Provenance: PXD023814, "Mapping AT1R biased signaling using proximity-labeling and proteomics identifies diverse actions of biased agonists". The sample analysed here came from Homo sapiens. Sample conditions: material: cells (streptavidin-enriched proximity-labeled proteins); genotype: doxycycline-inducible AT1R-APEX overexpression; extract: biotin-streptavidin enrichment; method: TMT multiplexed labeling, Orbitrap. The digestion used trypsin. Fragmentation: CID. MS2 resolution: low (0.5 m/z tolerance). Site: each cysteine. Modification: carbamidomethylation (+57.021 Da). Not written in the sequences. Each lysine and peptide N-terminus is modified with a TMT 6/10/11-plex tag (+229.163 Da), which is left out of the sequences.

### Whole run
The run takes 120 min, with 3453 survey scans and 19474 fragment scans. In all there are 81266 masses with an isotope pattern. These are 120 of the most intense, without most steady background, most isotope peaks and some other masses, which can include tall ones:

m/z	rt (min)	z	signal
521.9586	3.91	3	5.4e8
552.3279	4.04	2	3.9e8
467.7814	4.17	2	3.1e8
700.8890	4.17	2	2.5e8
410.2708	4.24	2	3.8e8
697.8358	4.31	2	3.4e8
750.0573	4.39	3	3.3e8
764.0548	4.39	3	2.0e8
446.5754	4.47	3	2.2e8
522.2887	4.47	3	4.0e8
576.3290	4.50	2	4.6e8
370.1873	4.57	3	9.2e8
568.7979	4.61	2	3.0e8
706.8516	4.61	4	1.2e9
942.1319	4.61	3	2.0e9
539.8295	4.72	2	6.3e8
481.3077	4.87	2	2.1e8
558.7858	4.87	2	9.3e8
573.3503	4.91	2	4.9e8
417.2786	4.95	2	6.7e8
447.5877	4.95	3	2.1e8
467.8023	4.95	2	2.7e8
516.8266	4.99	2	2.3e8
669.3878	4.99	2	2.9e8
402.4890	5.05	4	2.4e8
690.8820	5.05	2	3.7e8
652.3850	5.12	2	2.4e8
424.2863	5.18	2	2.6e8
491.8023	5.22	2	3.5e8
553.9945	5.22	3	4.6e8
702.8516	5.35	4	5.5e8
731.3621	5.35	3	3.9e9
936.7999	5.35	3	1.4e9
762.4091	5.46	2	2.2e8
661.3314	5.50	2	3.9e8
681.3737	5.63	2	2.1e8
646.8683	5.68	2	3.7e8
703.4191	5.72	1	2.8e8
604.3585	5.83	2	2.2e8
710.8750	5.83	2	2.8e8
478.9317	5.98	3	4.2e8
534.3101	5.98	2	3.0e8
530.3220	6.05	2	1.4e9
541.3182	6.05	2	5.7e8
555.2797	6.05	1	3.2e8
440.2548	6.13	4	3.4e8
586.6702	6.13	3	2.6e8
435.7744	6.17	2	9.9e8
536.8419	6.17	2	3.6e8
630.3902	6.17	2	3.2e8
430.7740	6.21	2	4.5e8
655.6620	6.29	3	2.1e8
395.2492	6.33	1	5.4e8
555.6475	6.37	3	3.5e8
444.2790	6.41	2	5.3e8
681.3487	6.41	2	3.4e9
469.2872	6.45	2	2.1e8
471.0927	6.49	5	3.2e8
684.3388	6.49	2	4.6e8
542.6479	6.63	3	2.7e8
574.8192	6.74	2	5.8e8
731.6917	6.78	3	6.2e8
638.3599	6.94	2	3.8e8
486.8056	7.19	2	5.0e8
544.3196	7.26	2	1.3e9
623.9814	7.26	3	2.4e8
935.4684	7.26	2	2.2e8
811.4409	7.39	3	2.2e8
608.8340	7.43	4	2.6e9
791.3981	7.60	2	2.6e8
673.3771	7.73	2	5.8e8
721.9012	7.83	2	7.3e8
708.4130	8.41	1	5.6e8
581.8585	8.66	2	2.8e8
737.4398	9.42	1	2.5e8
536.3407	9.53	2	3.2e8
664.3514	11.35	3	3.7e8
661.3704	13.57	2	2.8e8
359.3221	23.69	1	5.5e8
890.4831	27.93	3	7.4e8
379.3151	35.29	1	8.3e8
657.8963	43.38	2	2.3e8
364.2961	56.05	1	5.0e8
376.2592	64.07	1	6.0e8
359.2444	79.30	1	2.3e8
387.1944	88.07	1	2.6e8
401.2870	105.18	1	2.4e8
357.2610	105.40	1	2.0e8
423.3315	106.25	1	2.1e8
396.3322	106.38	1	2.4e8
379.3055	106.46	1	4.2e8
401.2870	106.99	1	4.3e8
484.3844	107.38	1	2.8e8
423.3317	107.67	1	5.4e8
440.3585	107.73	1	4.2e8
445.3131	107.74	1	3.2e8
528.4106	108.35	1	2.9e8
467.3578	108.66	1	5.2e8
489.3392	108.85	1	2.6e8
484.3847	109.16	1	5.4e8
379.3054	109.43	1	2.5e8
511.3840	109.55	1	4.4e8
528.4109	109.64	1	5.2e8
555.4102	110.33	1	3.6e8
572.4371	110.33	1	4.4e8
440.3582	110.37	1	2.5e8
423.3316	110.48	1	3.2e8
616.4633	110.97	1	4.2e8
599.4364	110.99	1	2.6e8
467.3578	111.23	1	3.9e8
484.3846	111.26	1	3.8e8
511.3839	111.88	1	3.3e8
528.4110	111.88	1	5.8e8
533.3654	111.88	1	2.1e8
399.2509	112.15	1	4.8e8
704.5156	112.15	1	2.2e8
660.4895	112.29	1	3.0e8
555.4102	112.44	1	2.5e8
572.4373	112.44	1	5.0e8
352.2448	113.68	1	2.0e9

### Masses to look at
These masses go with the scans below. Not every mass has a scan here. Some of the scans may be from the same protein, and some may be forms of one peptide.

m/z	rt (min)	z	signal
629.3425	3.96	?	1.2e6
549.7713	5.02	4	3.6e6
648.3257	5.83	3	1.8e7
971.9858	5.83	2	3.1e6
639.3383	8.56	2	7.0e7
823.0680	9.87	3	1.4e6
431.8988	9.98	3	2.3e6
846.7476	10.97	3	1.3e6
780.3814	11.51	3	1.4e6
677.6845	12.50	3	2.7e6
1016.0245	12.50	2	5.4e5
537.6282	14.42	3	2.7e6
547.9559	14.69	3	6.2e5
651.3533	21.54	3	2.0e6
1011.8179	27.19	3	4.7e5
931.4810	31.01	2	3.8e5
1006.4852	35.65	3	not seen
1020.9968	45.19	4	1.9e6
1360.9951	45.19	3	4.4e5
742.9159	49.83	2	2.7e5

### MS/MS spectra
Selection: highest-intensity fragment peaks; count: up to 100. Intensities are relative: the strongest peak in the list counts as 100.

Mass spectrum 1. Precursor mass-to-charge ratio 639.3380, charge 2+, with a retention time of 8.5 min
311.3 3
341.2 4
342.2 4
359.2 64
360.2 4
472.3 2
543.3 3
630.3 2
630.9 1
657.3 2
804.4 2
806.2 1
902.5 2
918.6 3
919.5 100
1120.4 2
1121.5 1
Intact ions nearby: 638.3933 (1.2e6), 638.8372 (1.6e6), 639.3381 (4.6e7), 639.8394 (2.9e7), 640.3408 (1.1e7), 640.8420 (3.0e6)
Assignments: 311.3: y5 2+ | 919.5: y8 | 472.3: b2 | 543.3: b3 | 657.3: b4 | 804.4: b5 | 341.2: y3-H2O | 359.2: y3 or b1 | 630.3: prec-H2O 2+
Call: ELANFDPSR (99%)
From: Lipolysis-stimulated lipoprotein receptor (LSR, Q86X29)

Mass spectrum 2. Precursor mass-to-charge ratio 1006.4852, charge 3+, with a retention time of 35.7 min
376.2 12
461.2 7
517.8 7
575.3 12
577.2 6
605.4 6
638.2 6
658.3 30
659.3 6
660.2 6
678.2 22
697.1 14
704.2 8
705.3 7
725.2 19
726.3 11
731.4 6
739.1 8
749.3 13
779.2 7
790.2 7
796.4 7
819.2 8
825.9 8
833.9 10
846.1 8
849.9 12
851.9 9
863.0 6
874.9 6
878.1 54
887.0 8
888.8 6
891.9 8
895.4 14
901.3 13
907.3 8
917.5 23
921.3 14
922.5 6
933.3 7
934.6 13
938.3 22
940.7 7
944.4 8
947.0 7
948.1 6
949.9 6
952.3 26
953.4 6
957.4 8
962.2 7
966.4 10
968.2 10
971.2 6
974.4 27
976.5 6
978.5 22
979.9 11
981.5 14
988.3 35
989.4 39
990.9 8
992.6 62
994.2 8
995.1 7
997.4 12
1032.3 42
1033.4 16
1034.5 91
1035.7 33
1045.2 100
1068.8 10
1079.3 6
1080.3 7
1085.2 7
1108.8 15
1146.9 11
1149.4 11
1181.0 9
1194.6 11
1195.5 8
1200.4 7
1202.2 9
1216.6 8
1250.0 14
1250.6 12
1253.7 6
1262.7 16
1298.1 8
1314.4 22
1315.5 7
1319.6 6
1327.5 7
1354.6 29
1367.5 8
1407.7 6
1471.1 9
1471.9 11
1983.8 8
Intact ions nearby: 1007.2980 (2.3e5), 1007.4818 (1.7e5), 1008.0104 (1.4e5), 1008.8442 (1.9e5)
Assignments: 658.3: y6 | 1032.3: y10 | 1367.5: y13 | 849.9: y16 2+ | 944.4: y18 2+ | 1983.8: y19 | 992.6: y19 2+ | 790.2: b6 | 921.3: b7 | 1034.5: b8 | 1262.7: b10 | 1319.6: b11 | 825.9: b14 2+ | 1181.0: b21 2+ | 878.1: y8 or y17 2+ | 659.3: y6 13C | 1033.4: y10 13C
Call: TPPPPAMIPMGPAYN[Deamidated]GYPGGYPGDVDR (80%)
From: Lipolysis-stimulated lipoprotein receptor (LSR, Q86X29), if the peptide is right

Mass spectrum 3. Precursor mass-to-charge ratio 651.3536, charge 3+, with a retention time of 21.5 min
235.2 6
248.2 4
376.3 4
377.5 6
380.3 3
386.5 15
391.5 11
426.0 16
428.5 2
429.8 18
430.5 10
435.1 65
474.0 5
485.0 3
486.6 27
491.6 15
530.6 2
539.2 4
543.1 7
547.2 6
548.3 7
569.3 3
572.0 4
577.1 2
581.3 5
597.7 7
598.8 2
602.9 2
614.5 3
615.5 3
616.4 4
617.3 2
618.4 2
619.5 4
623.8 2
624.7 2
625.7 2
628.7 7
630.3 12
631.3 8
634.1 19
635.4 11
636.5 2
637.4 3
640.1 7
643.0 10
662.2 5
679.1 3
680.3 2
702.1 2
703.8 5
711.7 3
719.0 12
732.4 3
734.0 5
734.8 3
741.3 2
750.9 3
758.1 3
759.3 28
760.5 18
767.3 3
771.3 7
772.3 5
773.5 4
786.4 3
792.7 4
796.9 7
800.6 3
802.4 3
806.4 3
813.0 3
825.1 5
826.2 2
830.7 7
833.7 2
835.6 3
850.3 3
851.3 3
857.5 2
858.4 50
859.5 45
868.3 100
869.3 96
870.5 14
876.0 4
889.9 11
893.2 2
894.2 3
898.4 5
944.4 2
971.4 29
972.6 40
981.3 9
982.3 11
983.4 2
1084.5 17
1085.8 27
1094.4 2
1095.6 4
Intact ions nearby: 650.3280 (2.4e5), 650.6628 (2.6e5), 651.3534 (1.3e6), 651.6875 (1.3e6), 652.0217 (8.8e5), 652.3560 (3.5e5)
Assignments: 547.2: y4 | 634.1: y5 | 771.3: y6 | 868.3: y7 | 435.1: y7 2+ | 981.3: y8 | 491.6: y8 2+ | 1094.4: y9 | 630.3: b4 | 759.3: b5 | 858.4: b6 | 429.8: b6 2+ | 971.4: b7 | 486.6: b7 2+ | 1084.5: b8 | 889.9: b14 2+ | 741.3: b5-H2O
Call: ALTDEVIIPHSGWER (99%)
From: Catenin delta-1 (CTNND1, O60716)

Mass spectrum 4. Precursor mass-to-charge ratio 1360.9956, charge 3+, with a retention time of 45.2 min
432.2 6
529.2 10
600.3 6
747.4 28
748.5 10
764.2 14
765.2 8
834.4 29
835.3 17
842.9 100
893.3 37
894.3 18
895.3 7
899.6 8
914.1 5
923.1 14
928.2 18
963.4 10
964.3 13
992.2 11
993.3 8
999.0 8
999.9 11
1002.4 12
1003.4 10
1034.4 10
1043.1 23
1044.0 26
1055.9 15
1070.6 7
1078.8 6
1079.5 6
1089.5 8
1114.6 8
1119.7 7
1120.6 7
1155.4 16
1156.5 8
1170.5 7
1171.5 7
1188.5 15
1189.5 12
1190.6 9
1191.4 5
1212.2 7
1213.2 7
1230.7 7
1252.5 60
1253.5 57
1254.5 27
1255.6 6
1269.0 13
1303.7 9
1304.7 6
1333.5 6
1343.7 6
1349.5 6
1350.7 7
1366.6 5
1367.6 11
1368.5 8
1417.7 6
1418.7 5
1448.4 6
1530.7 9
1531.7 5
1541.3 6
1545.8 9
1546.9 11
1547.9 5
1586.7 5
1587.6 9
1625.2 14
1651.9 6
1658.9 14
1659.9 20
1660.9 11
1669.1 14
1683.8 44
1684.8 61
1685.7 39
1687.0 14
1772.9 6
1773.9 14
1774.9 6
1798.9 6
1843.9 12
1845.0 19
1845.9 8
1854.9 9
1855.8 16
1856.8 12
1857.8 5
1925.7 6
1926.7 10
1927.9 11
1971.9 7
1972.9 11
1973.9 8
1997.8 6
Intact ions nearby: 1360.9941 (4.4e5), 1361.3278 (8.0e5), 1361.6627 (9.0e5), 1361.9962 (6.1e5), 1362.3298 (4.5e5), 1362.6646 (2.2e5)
Assignments: 764.2: y6 | 893.3: y7 | 992.2: y8 | 1252.5: y10 | 1366.6: y11 | 1586.7: y13 | 1683.8: y14 | 899.6: y15 2+ | 1854.9: y16 | 1925.7: y17 | 963.4: y17 2+ | 999.0: y18 2+ | 1055.9: y19 2+ | 1119.7: y20 2+ | 1212.2: y22 2+ | 1269.0: y23 2+ | 529.2: b3 | 600.3: b4 | 747.4: b5 | 834.4: b6 | 1002.4: b8 | 1089.5: b9 | 1188.5: b10 | 1303.7: b11 | 1417.7: b12 | 1545.8: b13 | 1772.9: b15 | 1843.9: b16 | 1971.9: b17 | 1043.1: b18 2+ | 1170.5: b10-H2O | 1155.4: y9 or y21 2+ | 1658.9: b14 or y31-H2O 2+ | 748.5: b5 13C | 765.2: y6 13C | 835.3: b6 13C | 894.3: y7 13C | 993.3: y8 13C | 1171.5: b10-H2O 13C | 1189.5: b10 13C | 1253.5: y10 13C | 1304.7: b11 13C | 1418.7: b12 13C
Call: IADAFSPASVDNQLNAQLAAGNPGYNPYVECQDSVR (99%)
From: Lipolysis-stimulated lipoprotein receptor (LSR, Q86X29)

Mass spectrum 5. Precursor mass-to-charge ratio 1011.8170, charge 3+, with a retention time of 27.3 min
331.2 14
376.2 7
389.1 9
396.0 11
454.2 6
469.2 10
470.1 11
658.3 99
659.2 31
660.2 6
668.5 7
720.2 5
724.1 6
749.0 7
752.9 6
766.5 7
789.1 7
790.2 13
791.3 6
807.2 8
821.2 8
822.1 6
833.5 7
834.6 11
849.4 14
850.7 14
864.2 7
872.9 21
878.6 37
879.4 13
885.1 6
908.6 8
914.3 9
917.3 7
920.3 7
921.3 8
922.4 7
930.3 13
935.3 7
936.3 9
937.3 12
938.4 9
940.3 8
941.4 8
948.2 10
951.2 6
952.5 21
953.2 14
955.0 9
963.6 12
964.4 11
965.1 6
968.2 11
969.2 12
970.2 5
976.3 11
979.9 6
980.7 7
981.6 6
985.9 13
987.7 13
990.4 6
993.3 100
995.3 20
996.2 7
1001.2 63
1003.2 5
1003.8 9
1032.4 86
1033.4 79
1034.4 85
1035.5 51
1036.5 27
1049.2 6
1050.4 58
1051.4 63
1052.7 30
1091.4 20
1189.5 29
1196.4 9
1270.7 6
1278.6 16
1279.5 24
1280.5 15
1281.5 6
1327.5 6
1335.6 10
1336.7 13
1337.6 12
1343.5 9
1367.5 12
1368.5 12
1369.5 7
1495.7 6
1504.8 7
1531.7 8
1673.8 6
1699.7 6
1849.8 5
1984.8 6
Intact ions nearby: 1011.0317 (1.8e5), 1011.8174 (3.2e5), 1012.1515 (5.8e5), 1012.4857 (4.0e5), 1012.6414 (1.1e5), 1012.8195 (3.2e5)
Assignments: 389.1: y3 | 658.3: y6 | 821.2: y7 | 1032.4: y10 | 1367.5: y13 | 878.6: y17 2+ | 1049.2: y20 2+ | 331.2: b1 | 937.3: b7 | 469.2: b7 2+ | 1278.6: b10 | 1335.6: b11 | 752.9: b13 2+ | 1001.2: b17 2+ | 917.3: y9-H2O | 1050.4: b18 2+ or b8 | 1343.5: y26-NH3 2+ or y26-H2O 2+ | 659.2: y6 13C | 938.4: b7 13C | 1368.5: y13 13C
Call: TPPPPAM[Oxidation]IPMGPAYN[Deamidated]GYPGGYPGDVDR (25%)
From: Lipolysis-stimulated lipoprotein receptor (LSR, Q86X29), if the peptide is right

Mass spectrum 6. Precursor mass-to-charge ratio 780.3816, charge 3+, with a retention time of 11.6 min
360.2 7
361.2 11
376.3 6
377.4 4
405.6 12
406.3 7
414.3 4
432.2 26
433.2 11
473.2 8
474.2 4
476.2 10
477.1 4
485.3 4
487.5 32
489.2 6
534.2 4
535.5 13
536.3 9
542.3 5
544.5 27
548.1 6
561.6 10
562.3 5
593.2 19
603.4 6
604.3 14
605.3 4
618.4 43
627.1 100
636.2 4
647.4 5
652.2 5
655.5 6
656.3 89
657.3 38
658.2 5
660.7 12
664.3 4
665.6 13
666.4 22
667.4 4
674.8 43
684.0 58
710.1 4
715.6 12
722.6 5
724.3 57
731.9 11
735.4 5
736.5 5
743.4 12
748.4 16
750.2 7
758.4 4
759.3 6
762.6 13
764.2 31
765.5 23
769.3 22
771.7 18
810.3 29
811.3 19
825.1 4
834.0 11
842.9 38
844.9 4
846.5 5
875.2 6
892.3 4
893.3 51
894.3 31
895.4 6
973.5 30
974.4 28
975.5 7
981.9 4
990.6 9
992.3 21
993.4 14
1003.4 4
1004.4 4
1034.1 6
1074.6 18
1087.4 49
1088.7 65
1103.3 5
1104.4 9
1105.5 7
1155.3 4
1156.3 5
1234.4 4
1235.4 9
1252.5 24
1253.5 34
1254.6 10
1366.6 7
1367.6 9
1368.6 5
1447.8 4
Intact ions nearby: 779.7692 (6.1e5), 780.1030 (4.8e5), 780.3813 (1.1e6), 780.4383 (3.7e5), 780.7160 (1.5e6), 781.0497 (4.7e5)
Compared with scan 4, this peptide measures about 1741.84 Da lighter. Shared peaks include that scan's y6, y7, y8, y10 and y11.
Assignments: 361.2: y3 | 476.2: y4 | 604.3: y5 | 764.2: y6 | 893.3: y7 | 992.3: y8 | 1252.5: y10 | 627.1: y10 2+ | 1366.6: y11 | 684.0: y11 2+ | 765.5: y12 2+ | 842.9: y14 2+ | 414.3: b2 | 485.3: b3 | 542.3: b4 | 656.3: b5 | 810.3: b7 | 405.6: b7 2+ | 973.5: b8 | 1087.4: b9 | 544.5: b9 2+ | 593.2: b10 2+ | 724.3: b12 2+ | 875.2: y7-H2O | 1234.4: y10-H2O | 1235.4: y10-NH3 | 735.4: b6-H2O | 674.8: b11 2+ or y11-H2O 2+ | 477.1: y4 13C | 605.3: y5 13C | 657.3: b5 13C | 811.3: b7 13C | 894.3: y7 13C | 993.4: y8 13C
Call: LAAGNPGYNPYVECQDSVR (99%)
From: Lipolysis-stimulated lipoprotein receptor (LSR, Q86X29)

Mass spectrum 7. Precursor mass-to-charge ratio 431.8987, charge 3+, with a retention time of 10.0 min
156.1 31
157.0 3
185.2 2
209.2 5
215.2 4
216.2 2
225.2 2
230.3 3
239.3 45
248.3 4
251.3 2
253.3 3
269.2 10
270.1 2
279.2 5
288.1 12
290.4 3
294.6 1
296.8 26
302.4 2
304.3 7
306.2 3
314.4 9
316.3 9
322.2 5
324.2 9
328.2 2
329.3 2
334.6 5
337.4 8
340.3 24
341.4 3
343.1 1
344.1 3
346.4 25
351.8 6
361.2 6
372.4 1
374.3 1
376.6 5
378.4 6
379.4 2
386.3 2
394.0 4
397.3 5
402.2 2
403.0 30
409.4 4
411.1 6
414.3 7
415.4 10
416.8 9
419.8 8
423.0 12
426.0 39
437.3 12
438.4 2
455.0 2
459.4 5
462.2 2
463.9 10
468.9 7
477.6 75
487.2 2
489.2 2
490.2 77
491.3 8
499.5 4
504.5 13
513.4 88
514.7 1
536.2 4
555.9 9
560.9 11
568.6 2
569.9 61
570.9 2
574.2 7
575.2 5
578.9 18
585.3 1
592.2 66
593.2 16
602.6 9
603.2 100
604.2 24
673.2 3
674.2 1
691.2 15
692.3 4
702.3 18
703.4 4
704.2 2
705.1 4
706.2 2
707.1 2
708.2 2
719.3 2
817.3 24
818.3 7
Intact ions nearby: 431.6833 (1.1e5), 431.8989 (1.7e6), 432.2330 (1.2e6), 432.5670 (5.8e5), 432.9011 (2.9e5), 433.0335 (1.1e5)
Assignments: 156.1: y1 | 269.2: y2 | 340.3: y3 | 239.3: y4 2+ | 592.2: y5 | 296.8: y5 2+ | 691.2: y6 | 346.4: y6 2+ | 403.0: y7 2+ | 361.2: b1 | 490.2: b2 | 603.2: b3 | 702.3: b4 | 817.3: b5 | 477.6: b6 2+ | 513.4: b7 2+ | 569.9: b8 2+ | 504.5: b7-H2O 2+ | 560.9: b8-H2O 2+ | 426.0: prec-H2O 3+ | 491.3: b2 13C | 593.2: y5 13C | 604.2: b3 13C | 692.3: y6 13C | 703.4: b4 13C | 818.3: b5 13C
Call: MEIVDHALH (99%)
From: Catenin delta-1 (CTNND1, O60716)

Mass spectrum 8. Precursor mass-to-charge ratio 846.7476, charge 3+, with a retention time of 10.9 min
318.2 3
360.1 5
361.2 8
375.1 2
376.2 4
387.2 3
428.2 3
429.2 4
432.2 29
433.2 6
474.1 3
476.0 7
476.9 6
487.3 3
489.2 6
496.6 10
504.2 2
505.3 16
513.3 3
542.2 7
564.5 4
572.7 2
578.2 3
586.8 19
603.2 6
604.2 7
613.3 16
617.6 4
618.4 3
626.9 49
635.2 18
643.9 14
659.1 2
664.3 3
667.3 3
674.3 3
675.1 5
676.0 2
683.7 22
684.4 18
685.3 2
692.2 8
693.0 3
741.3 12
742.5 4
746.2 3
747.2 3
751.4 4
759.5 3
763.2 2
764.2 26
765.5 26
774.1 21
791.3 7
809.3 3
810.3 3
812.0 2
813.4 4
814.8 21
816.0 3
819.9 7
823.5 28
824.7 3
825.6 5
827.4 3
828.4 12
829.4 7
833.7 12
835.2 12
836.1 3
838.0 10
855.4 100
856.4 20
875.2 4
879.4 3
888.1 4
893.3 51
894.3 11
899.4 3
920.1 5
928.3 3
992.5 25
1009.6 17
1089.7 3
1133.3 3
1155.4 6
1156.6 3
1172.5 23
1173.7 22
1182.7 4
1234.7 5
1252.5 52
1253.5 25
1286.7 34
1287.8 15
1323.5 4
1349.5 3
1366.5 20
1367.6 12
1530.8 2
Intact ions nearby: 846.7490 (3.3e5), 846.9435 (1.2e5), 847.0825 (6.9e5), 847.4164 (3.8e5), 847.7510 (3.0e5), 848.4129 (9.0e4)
Compared with scan 6, this peptide measures about 199.10 Da heavier. Recurring here: scan 6's y3, y5, y6, y7, y10, y10 2+, y11 and y11 2+. Moved by the same mass: scan 6's b2 to 613.3 (b4 here), b3 to 684.4 (b5 here), b4 to 741.3 (b6 here), b5 to 855.4 (b7 here), b7 to 1009.6 (b9 here).
Assignments: 361.2: y3 | 604.2: y5 | 764.2: y6 | 893.3: y7 | 496.6: y8 2+ | 1155.4: y9 | 1252.5: y10 | 626.9: y10 2+ | 1366.5: y11 | 683.7: y11 2+ | 899.4: y15 2+ | 429.2: b2 | 542.2: b3 | 613.3: b4 | 684.4: b5 | 741.3: b6 | 855.4: b7 | 1009.6: b9 | 505.3: b9 2+ | 1172.5: b10 | 586.8: b10 2+ | 1286.7: b11 | 643.9: b11 2+ | 692.2: b12 2+ | 774.1: b13 2+ | 823.5: b14 2+ | 746.2: y6-H2O | 667.3: b5-NH3 | 635.2: b11-H2O 2+ or b11-NH3 2+ | 814.8: b14-H2O 2+ or b14-NH3 2+ | 992.5: b9-NH3 or y8 | 685.3: b5 13C | 856.4: b7 13C | 894.3: y7 13C | 1156.6: y9 13C | 1253.5: y10 13C | 1287.8: b11 13C | 1367.6: y11 13C
Call: AQLAAGNPGYNPYVECQDSVR (99%)
From: Lipolysis-stimulated lipoprotein receptor (LSR, Q86X29)

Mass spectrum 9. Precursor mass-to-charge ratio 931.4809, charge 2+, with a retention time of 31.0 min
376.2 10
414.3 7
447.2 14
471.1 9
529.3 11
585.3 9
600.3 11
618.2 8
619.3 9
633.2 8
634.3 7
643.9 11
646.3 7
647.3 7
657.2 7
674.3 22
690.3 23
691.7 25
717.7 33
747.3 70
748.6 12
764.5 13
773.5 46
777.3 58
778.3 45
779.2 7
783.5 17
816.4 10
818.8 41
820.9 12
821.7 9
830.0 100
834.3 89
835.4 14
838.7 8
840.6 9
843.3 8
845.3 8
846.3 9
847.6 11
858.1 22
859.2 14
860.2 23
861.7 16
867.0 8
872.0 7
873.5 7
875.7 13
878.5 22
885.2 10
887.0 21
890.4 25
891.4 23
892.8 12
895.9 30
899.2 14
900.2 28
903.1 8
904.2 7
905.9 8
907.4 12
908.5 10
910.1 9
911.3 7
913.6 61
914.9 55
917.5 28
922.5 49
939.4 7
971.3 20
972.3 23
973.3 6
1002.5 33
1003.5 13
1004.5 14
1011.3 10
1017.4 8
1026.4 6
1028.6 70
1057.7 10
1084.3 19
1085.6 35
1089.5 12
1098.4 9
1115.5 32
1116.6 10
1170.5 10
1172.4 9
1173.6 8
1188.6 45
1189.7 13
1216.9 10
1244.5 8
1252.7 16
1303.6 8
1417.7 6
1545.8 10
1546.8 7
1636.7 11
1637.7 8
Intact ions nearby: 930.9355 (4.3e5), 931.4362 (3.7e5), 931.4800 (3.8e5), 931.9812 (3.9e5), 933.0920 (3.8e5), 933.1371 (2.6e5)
Against scan 4, the neutral mass is about 2219.02 Da lighter. Recurring here: that scan's b5, b6, b8, b9, b10, b11, b12 and b13.
Assignments: 674.3: y6 | 773.5: y7 | 860.2: y8 | 1028.6: y10 | 1115.5: y11 | 414.3: b2 | 529.3: b3 | 600.3: b4 | 747.3: b5 | 834.3: b6 | 1002.5: b8 | 1089.5: b9 | 1188.6: b10 | 1303.6: b11 | 1417.7: b12 | 1545.8: b13 | 657.2: y6-NH3 | 843.3: y8-NH3 | 1098.4: y11-NH3 | 1244.5: y12-H2O | 816.4: b6-H2O | 1170.5: b10-H2O | 922.5: prec-H2O 2+ | 835.4: b6 13C | 1003.5: b8 13C | 1116.6: y11 13C | 1189.7: b10 13C | 1546.8: b13 13C
Call: IADAFSPASVDNQLNA (99%)
From: Lipolysis-stimulated lipoprotein receptor (LSR, Q86X29)

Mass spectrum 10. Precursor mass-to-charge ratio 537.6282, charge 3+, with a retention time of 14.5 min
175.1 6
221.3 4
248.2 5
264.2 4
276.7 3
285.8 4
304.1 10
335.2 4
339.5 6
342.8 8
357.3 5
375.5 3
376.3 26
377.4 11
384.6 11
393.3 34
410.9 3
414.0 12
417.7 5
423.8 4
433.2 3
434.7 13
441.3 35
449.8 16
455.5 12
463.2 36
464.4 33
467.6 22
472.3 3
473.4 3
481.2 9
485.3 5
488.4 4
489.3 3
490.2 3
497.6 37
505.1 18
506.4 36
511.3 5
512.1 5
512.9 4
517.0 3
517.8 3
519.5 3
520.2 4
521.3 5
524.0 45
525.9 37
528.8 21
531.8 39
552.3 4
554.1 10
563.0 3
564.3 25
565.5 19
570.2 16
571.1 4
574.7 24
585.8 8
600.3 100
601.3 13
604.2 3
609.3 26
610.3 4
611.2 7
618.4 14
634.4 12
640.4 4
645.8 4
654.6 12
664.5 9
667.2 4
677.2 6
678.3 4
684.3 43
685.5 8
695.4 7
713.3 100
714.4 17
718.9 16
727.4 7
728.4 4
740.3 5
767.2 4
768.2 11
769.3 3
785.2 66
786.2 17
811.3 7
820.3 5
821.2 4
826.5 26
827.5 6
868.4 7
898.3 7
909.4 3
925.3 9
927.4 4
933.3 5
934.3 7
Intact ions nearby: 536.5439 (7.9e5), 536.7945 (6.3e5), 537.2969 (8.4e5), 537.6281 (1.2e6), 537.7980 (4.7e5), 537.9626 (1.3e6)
Assignments: 175.1: y1 | 304.1: y2 | 441.3: y3 | 570.2: y4 | 684.3: y5 | 342.8: y5 2+ | 785.2: y6 | 393.3: y6 2+ | 898.3: y7 | 449.8: y7 2+ | 506.4: y8 2+ | 564.3: y9 2+ | 376.3: y9 3+ | 485.3: b3 | 600.3: b4 | 713.3: b5 | 826.5: b6 | 414.0: b6 2+ | 464.4: b7 2+ | 654.6: b10 2+ | 718.9: b11 2+ | 667.2: y5-NH3 | 695.4: b5-H2O | 531.8: prec-H2O 3+ | 571.1: y4 13C | 601.3: b4 13C | 714.4: b5 13C | 786.2: y6 13C | 827.5: b6 13C
Call: AIADLLTNEHER (99%)
From: Catenin delta-1 (CTNND1, O60716)

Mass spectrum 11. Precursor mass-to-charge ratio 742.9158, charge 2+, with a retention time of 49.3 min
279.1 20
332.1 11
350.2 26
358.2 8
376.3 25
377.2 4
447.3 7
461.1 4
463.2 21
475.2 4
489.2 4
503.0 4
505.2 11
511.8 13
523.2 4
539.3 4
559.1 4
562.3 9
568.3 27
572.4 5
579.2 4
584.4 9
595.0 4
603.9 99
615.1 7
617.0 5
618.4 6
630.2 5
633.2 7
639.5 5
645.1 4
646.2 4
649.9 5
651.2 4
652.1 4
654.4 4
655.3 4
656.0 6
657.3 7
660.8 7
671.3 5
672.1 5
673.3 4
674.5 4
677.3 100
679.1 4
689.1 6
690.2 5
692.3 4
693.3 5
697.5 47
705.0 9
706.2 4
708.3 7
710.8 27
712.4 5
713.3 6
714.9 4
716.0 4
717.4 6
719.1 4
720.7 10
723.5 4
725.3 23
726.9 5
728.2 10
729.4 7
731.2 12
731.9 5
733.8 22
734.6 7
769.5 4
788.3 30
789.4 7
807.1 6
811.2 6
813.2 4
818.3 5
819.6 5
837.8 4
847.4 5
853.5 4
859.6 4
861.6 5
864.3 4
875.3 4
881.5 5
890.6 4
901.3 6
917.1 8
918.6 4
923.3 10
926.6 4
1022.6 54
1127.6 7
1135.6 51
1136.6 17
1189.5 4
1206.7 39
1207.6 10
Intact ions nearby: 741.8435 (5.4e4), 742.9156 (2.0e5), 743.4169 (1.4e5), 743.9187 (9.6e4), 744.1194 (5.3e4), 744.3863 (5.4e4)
Assignments: 279.1: y2 | 350.2: y3 | 463.2: y4 | 562.3: y5 | 788.3: y7 | 1127.6: y10 | 358.2: b1 | 584.4: b3 | 697.5: b4 | 923.3: b6 | 1022.6: b7 | 1135.6: b8 | 1206.7: b9 | 332.1: y3-H2O | 733.8: prec-H2O 2+ | 789.4: y7 13C | 1136.6: b8 13C | 1207.6: b9 13C
Call: QPELPEVIAM[Oxidation]L (99%)
From: Catenin delta-1 (CTNND1, O60716)

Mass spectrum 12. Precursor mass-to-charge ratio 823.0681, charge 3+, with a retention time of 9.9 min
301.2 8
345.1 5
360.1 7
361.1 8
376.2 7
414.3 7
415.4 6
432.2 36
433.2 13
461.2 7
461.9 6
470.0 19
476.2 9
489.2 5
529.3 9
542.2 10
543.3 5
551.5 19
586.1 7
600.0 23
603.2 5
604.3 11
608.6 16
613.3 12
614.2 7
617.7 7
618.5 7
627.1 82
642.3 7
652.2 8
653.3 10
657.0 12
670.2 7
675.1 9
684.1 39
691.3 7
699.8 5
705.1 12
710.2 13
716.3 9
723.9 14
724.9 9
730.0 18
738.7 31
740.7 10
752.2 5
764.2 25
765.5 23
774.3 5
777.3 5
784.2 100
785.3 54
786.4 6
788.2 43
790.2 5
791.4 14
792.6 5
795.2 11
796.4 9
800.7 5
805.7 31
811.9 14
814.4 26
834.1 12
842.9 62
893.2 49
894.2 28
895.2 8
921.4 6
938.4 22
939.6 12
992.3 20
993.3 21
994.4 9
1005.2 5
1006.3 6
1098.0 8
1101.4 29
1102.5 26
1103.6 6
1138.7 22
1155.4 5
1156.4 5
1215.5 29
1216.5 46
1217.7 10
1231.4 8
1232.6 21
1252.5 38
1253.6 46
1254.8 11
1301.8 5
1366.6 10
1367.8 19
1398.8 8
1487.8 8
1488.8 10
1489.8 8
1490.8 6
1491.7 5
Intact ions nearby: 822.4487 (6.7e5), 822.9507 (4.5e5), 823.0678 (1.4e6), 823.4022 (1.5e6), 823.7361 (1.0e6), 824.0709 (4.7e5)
Relative to scan 8, the neutral mass is about 71.04 Da lighter. The peaks in common include that scan's y5, y6, y7, y9, y10, y10 2+, y11 and y11 2+. Moved by the same mass: scan 8's b4 to 542.2 (b3 here), b5 to 613.3 (b4 here), b6 to 670.2 (b5 here), b7 to 784.2 (b6 here), b9 to 938.4 (b8 here).
Assignments: 361.1: y3 | 476.2: y4 | 604.3: y5 | 764.2: y6 | 893.2: y7 | 992.3: y8 | 1155.4: y9 | 1252.5: y10 | 627.1: y10 2+ | 1366.6: y11 | 684.1: y11 2+ | 765.5: y12 2+ | 542.2: b3 | 613.3: b4 | 670.2: b5 | 784.2: b6 | 938.4: b8 | 1101.4: b9 | 1215.5: b10 | 657.0: b11 2+ | 738.7: b12 2+ | 788.2: b13 2+ | 586.1: y5-H2O | 617.7: y10-H2O 2+ | 652.2: b5-H2O | 653.3: b5-NH3 | 921.4: b8-NH3 | 642.3: a5 | 785.3: b6 13C | 894.2: y7 13C
Call: QLAAGNPGYNPYVECQDSVR (99%)
From: Lipolysis-stimulated lipoprotein receptor (LSR, Q86X29)

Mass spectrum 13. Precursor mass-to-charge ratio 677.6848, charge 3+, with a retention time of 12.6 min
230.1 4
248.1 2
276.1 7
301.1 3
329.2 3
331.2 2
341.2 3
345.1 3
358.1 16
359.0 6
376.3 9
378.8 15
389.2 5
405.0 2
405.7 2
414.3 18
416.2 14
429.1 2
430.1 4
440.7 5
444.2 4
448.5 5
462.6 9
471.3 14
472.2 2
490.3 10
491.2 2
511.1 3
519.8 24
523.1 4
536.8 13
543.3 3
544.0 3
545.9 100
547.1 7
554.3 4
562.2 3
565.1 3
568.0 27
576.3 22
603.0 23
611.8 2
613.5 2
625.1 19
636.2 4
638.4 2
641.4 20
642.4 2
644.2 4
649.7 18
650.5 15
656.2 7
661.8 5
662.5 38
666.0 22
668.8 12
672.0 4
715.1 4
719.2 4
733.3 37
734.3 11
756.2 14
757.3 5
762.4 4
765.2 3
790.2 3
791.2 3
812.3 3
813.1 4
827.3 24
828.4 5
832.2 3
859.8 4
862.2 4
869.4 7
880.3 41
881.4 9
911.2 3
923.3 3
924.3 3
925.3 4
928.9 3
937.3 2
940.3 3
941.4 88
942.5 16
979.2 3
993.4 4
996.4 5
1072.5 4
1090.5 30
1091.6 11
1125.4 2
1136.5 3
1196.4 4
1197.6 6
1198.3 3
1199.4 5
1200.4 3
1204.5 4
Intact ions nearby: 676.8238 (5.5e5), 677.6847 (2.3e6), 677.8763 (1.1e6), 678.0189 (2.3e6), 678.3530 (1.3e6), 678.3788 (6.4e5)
Assignments: 276.1: y2 | 389.2: y3 | 490.3: y4 | 662.5: y6 | 733.3: y7 | 880.3: y8 | 440.7: y8 2+ | 993.4: y9 | 1090.5: y10 | 545.9: y10 2+ | 1204.5: y11 | 603.0: y11 2+ | 638.4: y12 2+ | 329.2: b1 | 416.2: b2 | 641.4: b4 | 378.8: b5 2+ | 827.3: b6 | 414.3: b6 2+ | 941.4: b7 | 471.3: b7 2+ | 519.8: b8 2+ | 576.3: b9 2+ | 649.7: b10 2+ | 536.8: y10-H2O 2+ | 491.2: y4 13C | 642.4: b4 13C | 734.3: y7 13C | 828.4: b6 13C | 881.4: y8 13C | 942.5: b7 13C | 1091.6: y10 13C
Call: VSPQDANPLM[Oxidation]AN[Deamidated]GTLTR (90%)
From: Catenin delta-1 (CTNND1, O60716)

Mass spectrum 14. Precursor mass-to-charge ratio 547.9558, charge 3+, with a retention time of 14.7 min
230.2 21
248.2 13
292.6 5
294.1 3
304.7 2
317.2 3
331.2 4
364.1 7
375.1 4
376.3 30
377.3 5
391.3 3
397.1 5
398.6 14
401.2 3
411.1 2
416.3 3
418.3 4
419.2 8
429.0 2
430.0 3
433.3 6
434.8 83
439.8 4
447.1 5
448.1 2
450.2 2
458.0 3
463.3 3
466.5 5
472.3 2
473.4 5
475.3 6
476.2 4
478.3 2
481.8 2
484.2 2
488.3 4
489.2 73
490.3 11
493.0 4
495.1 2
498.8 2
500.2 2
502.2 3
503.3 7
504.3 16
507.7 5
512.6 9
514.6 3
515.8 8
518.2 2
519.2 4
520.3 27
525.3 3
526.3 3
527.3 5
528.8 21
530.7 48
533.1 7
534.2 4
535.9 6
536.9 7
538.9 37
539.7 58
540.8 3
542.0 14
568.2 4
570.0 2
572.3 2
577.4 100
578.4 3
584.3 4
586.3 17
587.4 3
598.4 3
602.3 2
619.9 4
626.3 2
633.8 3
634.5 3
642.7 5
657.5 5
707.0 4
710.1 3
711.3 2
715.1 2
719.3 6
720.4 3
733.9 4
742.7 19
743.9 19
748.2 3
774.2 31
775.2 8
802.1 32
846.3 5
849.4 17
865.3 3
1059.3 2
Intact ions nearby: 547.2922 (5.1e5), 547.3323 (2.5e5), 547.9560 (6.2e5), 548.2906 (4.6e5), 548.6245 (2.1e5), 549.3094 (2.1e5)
Assignments: 376.3: y1 | 586.3: y3 | 434.8: y5 2+ | 317.2: b1 | 602.3: b4 | 774.2: b6 | 528.8: b8 2+ | 489.2: y2 or b3 | 577.4: y8 2+ or b9 2+ | 542.0: prec-H2O 3+ | 377.3: y1 13C | 587.4: y3 13C | 775.2: b6 13C
Call: SGDLGDMEPLK and a sodium ion in place of a proton (+21.982 Da), position not fixed by the fragments (90%)
From: Catenin delta-1 (CTNND1, O60716)

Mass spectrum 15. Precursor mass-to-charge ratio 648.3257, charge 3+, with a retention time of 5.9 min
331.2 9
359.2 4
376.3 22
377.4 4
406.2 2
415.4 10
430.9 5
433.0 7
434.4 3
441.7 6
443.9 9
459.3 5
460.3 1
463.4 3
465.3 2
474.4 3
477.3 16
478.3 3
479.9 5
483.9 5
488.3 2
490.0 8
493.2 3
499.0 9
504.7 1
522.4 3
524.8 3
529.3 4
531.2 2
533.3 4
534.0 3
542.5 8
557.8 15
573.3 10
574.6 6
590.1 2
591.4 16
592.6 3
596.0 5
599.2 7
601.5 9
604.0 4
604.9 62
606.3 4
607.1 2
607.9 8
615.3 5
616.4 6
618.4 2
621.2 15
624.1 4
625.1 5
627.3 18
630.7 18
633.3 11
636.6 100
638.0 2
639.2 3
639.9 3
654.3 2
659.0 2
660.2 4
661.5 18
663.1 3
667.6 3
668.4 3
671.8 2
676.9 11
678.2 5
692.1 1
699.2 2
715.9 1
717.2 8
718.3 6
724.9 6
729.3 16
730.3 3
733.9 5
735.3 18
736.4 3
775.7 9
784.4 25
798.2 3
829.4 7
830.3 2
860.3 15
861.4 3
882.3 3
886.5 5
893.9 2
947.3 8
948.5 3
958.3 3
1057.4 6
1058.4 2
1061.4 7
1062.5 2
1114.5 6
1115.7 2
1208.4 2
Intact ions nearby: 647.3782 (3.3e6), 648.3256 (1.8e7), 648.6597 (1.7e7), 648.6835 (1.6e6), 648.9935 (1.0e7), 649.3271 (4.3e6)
Assignments: 376.3: y1 | 477.3: y2 | 591.4: y3 | 678.2: y4 | 735.3: y5 | 882.3: y6 | 441.7: y6 2+ | 499.0: y7 2+ | 542.5: y8 2+ | 671.8: y10 2+ | 488.3: b2 | 601.5: b3 | 729.3: b4 | 860.3: b5 | 947.3: b6 | 1061.4: b7 | 604.9: b8 2+ | 633.3: b9 2+ | 676.9: b10 2+ | 459.3: y2-H2O | 331.2: a1 | 573.3: a3 or y3-H2O | 377.4: y1 13C | 460.3: y2-H2O 13C | 478.3: y2 13C | 730.3: b4 13C | 736.4: y5 13C | 861.4: b5 13C | 948.5: b6 13C | 1062.5: b7 13C
Call: EEIQMSNM[Oxidation]GSNTK (99%)
From: Catenin delta-1 (CTNND1, O60716)

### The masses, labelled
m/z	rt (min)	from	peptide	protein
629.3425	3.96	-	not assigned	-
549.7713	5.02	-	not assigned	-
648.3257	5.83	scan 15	EEIQMSNM[Oxidation]GSNTK	CTNND1
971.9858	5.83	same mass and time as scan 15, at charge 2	EEIQMSNM[Oxidation]GSNTK	CTNND1
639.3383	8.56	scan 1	ELANFDPSR	LSR
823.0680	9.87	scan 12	QLAAGNPGYNPYVECQDSVR	LSR
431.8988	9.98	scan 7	MEIVDHALH	CTNND1
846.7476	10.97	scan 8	AQLAAGNPGYNPYVECQDSVR	LSR
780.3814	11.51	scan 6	LAAGNPGYNPYVECQDSVR	LSR
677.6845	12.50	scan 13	VSPQDANPLM[Oxidation]AN[Deamidated]GTLTR	CTNND1
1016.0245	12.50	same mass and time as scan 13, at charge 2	VSPQDANPLM[Oxidation]AN[Deamidated]GTLTR	CTNND1
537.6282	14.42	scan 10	AIADLLTNEHER	CTNND1
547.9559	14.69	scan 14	SGDLGDMEPLK + a sodium ion in place of a proton (+21.982 Da) (site open)	CTNND1
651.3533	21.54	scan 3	ALTDEVIIPHSGWER	CTNND1
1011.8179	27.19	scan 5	TPPPPAM[Oxidation]IPMGPAYN[Deamidated]GYPGGYPGDVDR (only a guess)	LSR, if the peptide is right
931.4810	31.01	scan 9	IADAFSPASVDNQLNA	LSR
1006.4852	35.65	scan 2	TPPPPAMIPMGPAYN[Deamidated]GYPGGYPGDVDR (uncertain)	LSR, if the peptide is right
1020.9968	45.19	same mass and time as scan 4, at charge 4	IADAFSPASVDNQLNAQLAAGNPGYNPYVECQDSVR	LSR
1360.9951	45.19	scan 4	IADAFSPASVDNQLNAQLAAGNPGYNPYVECQDSVR	LSR
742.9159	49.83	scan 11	QPELPEVIAM[Oxidation]L	CTNND1

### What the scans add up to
- Scans 1, 4, 6, 8, 9 and 12: 6 peptides of Lipolysis-stimulated lipoprotein receptor (LSR, Q86X29). These scans cover residues 136-171 and 411-419 of its 649 residues. Scans 2 and 5 may belong here too.
- Scans 3, 7, 10, 11, 13, 14 and 15: 7 peptides of Catenin delta-1 (CTNND1, O60716). These scans cover residues 46-62, 365-375, 487-510, 714-725, 886-898 and 920-930 of its 968 residues.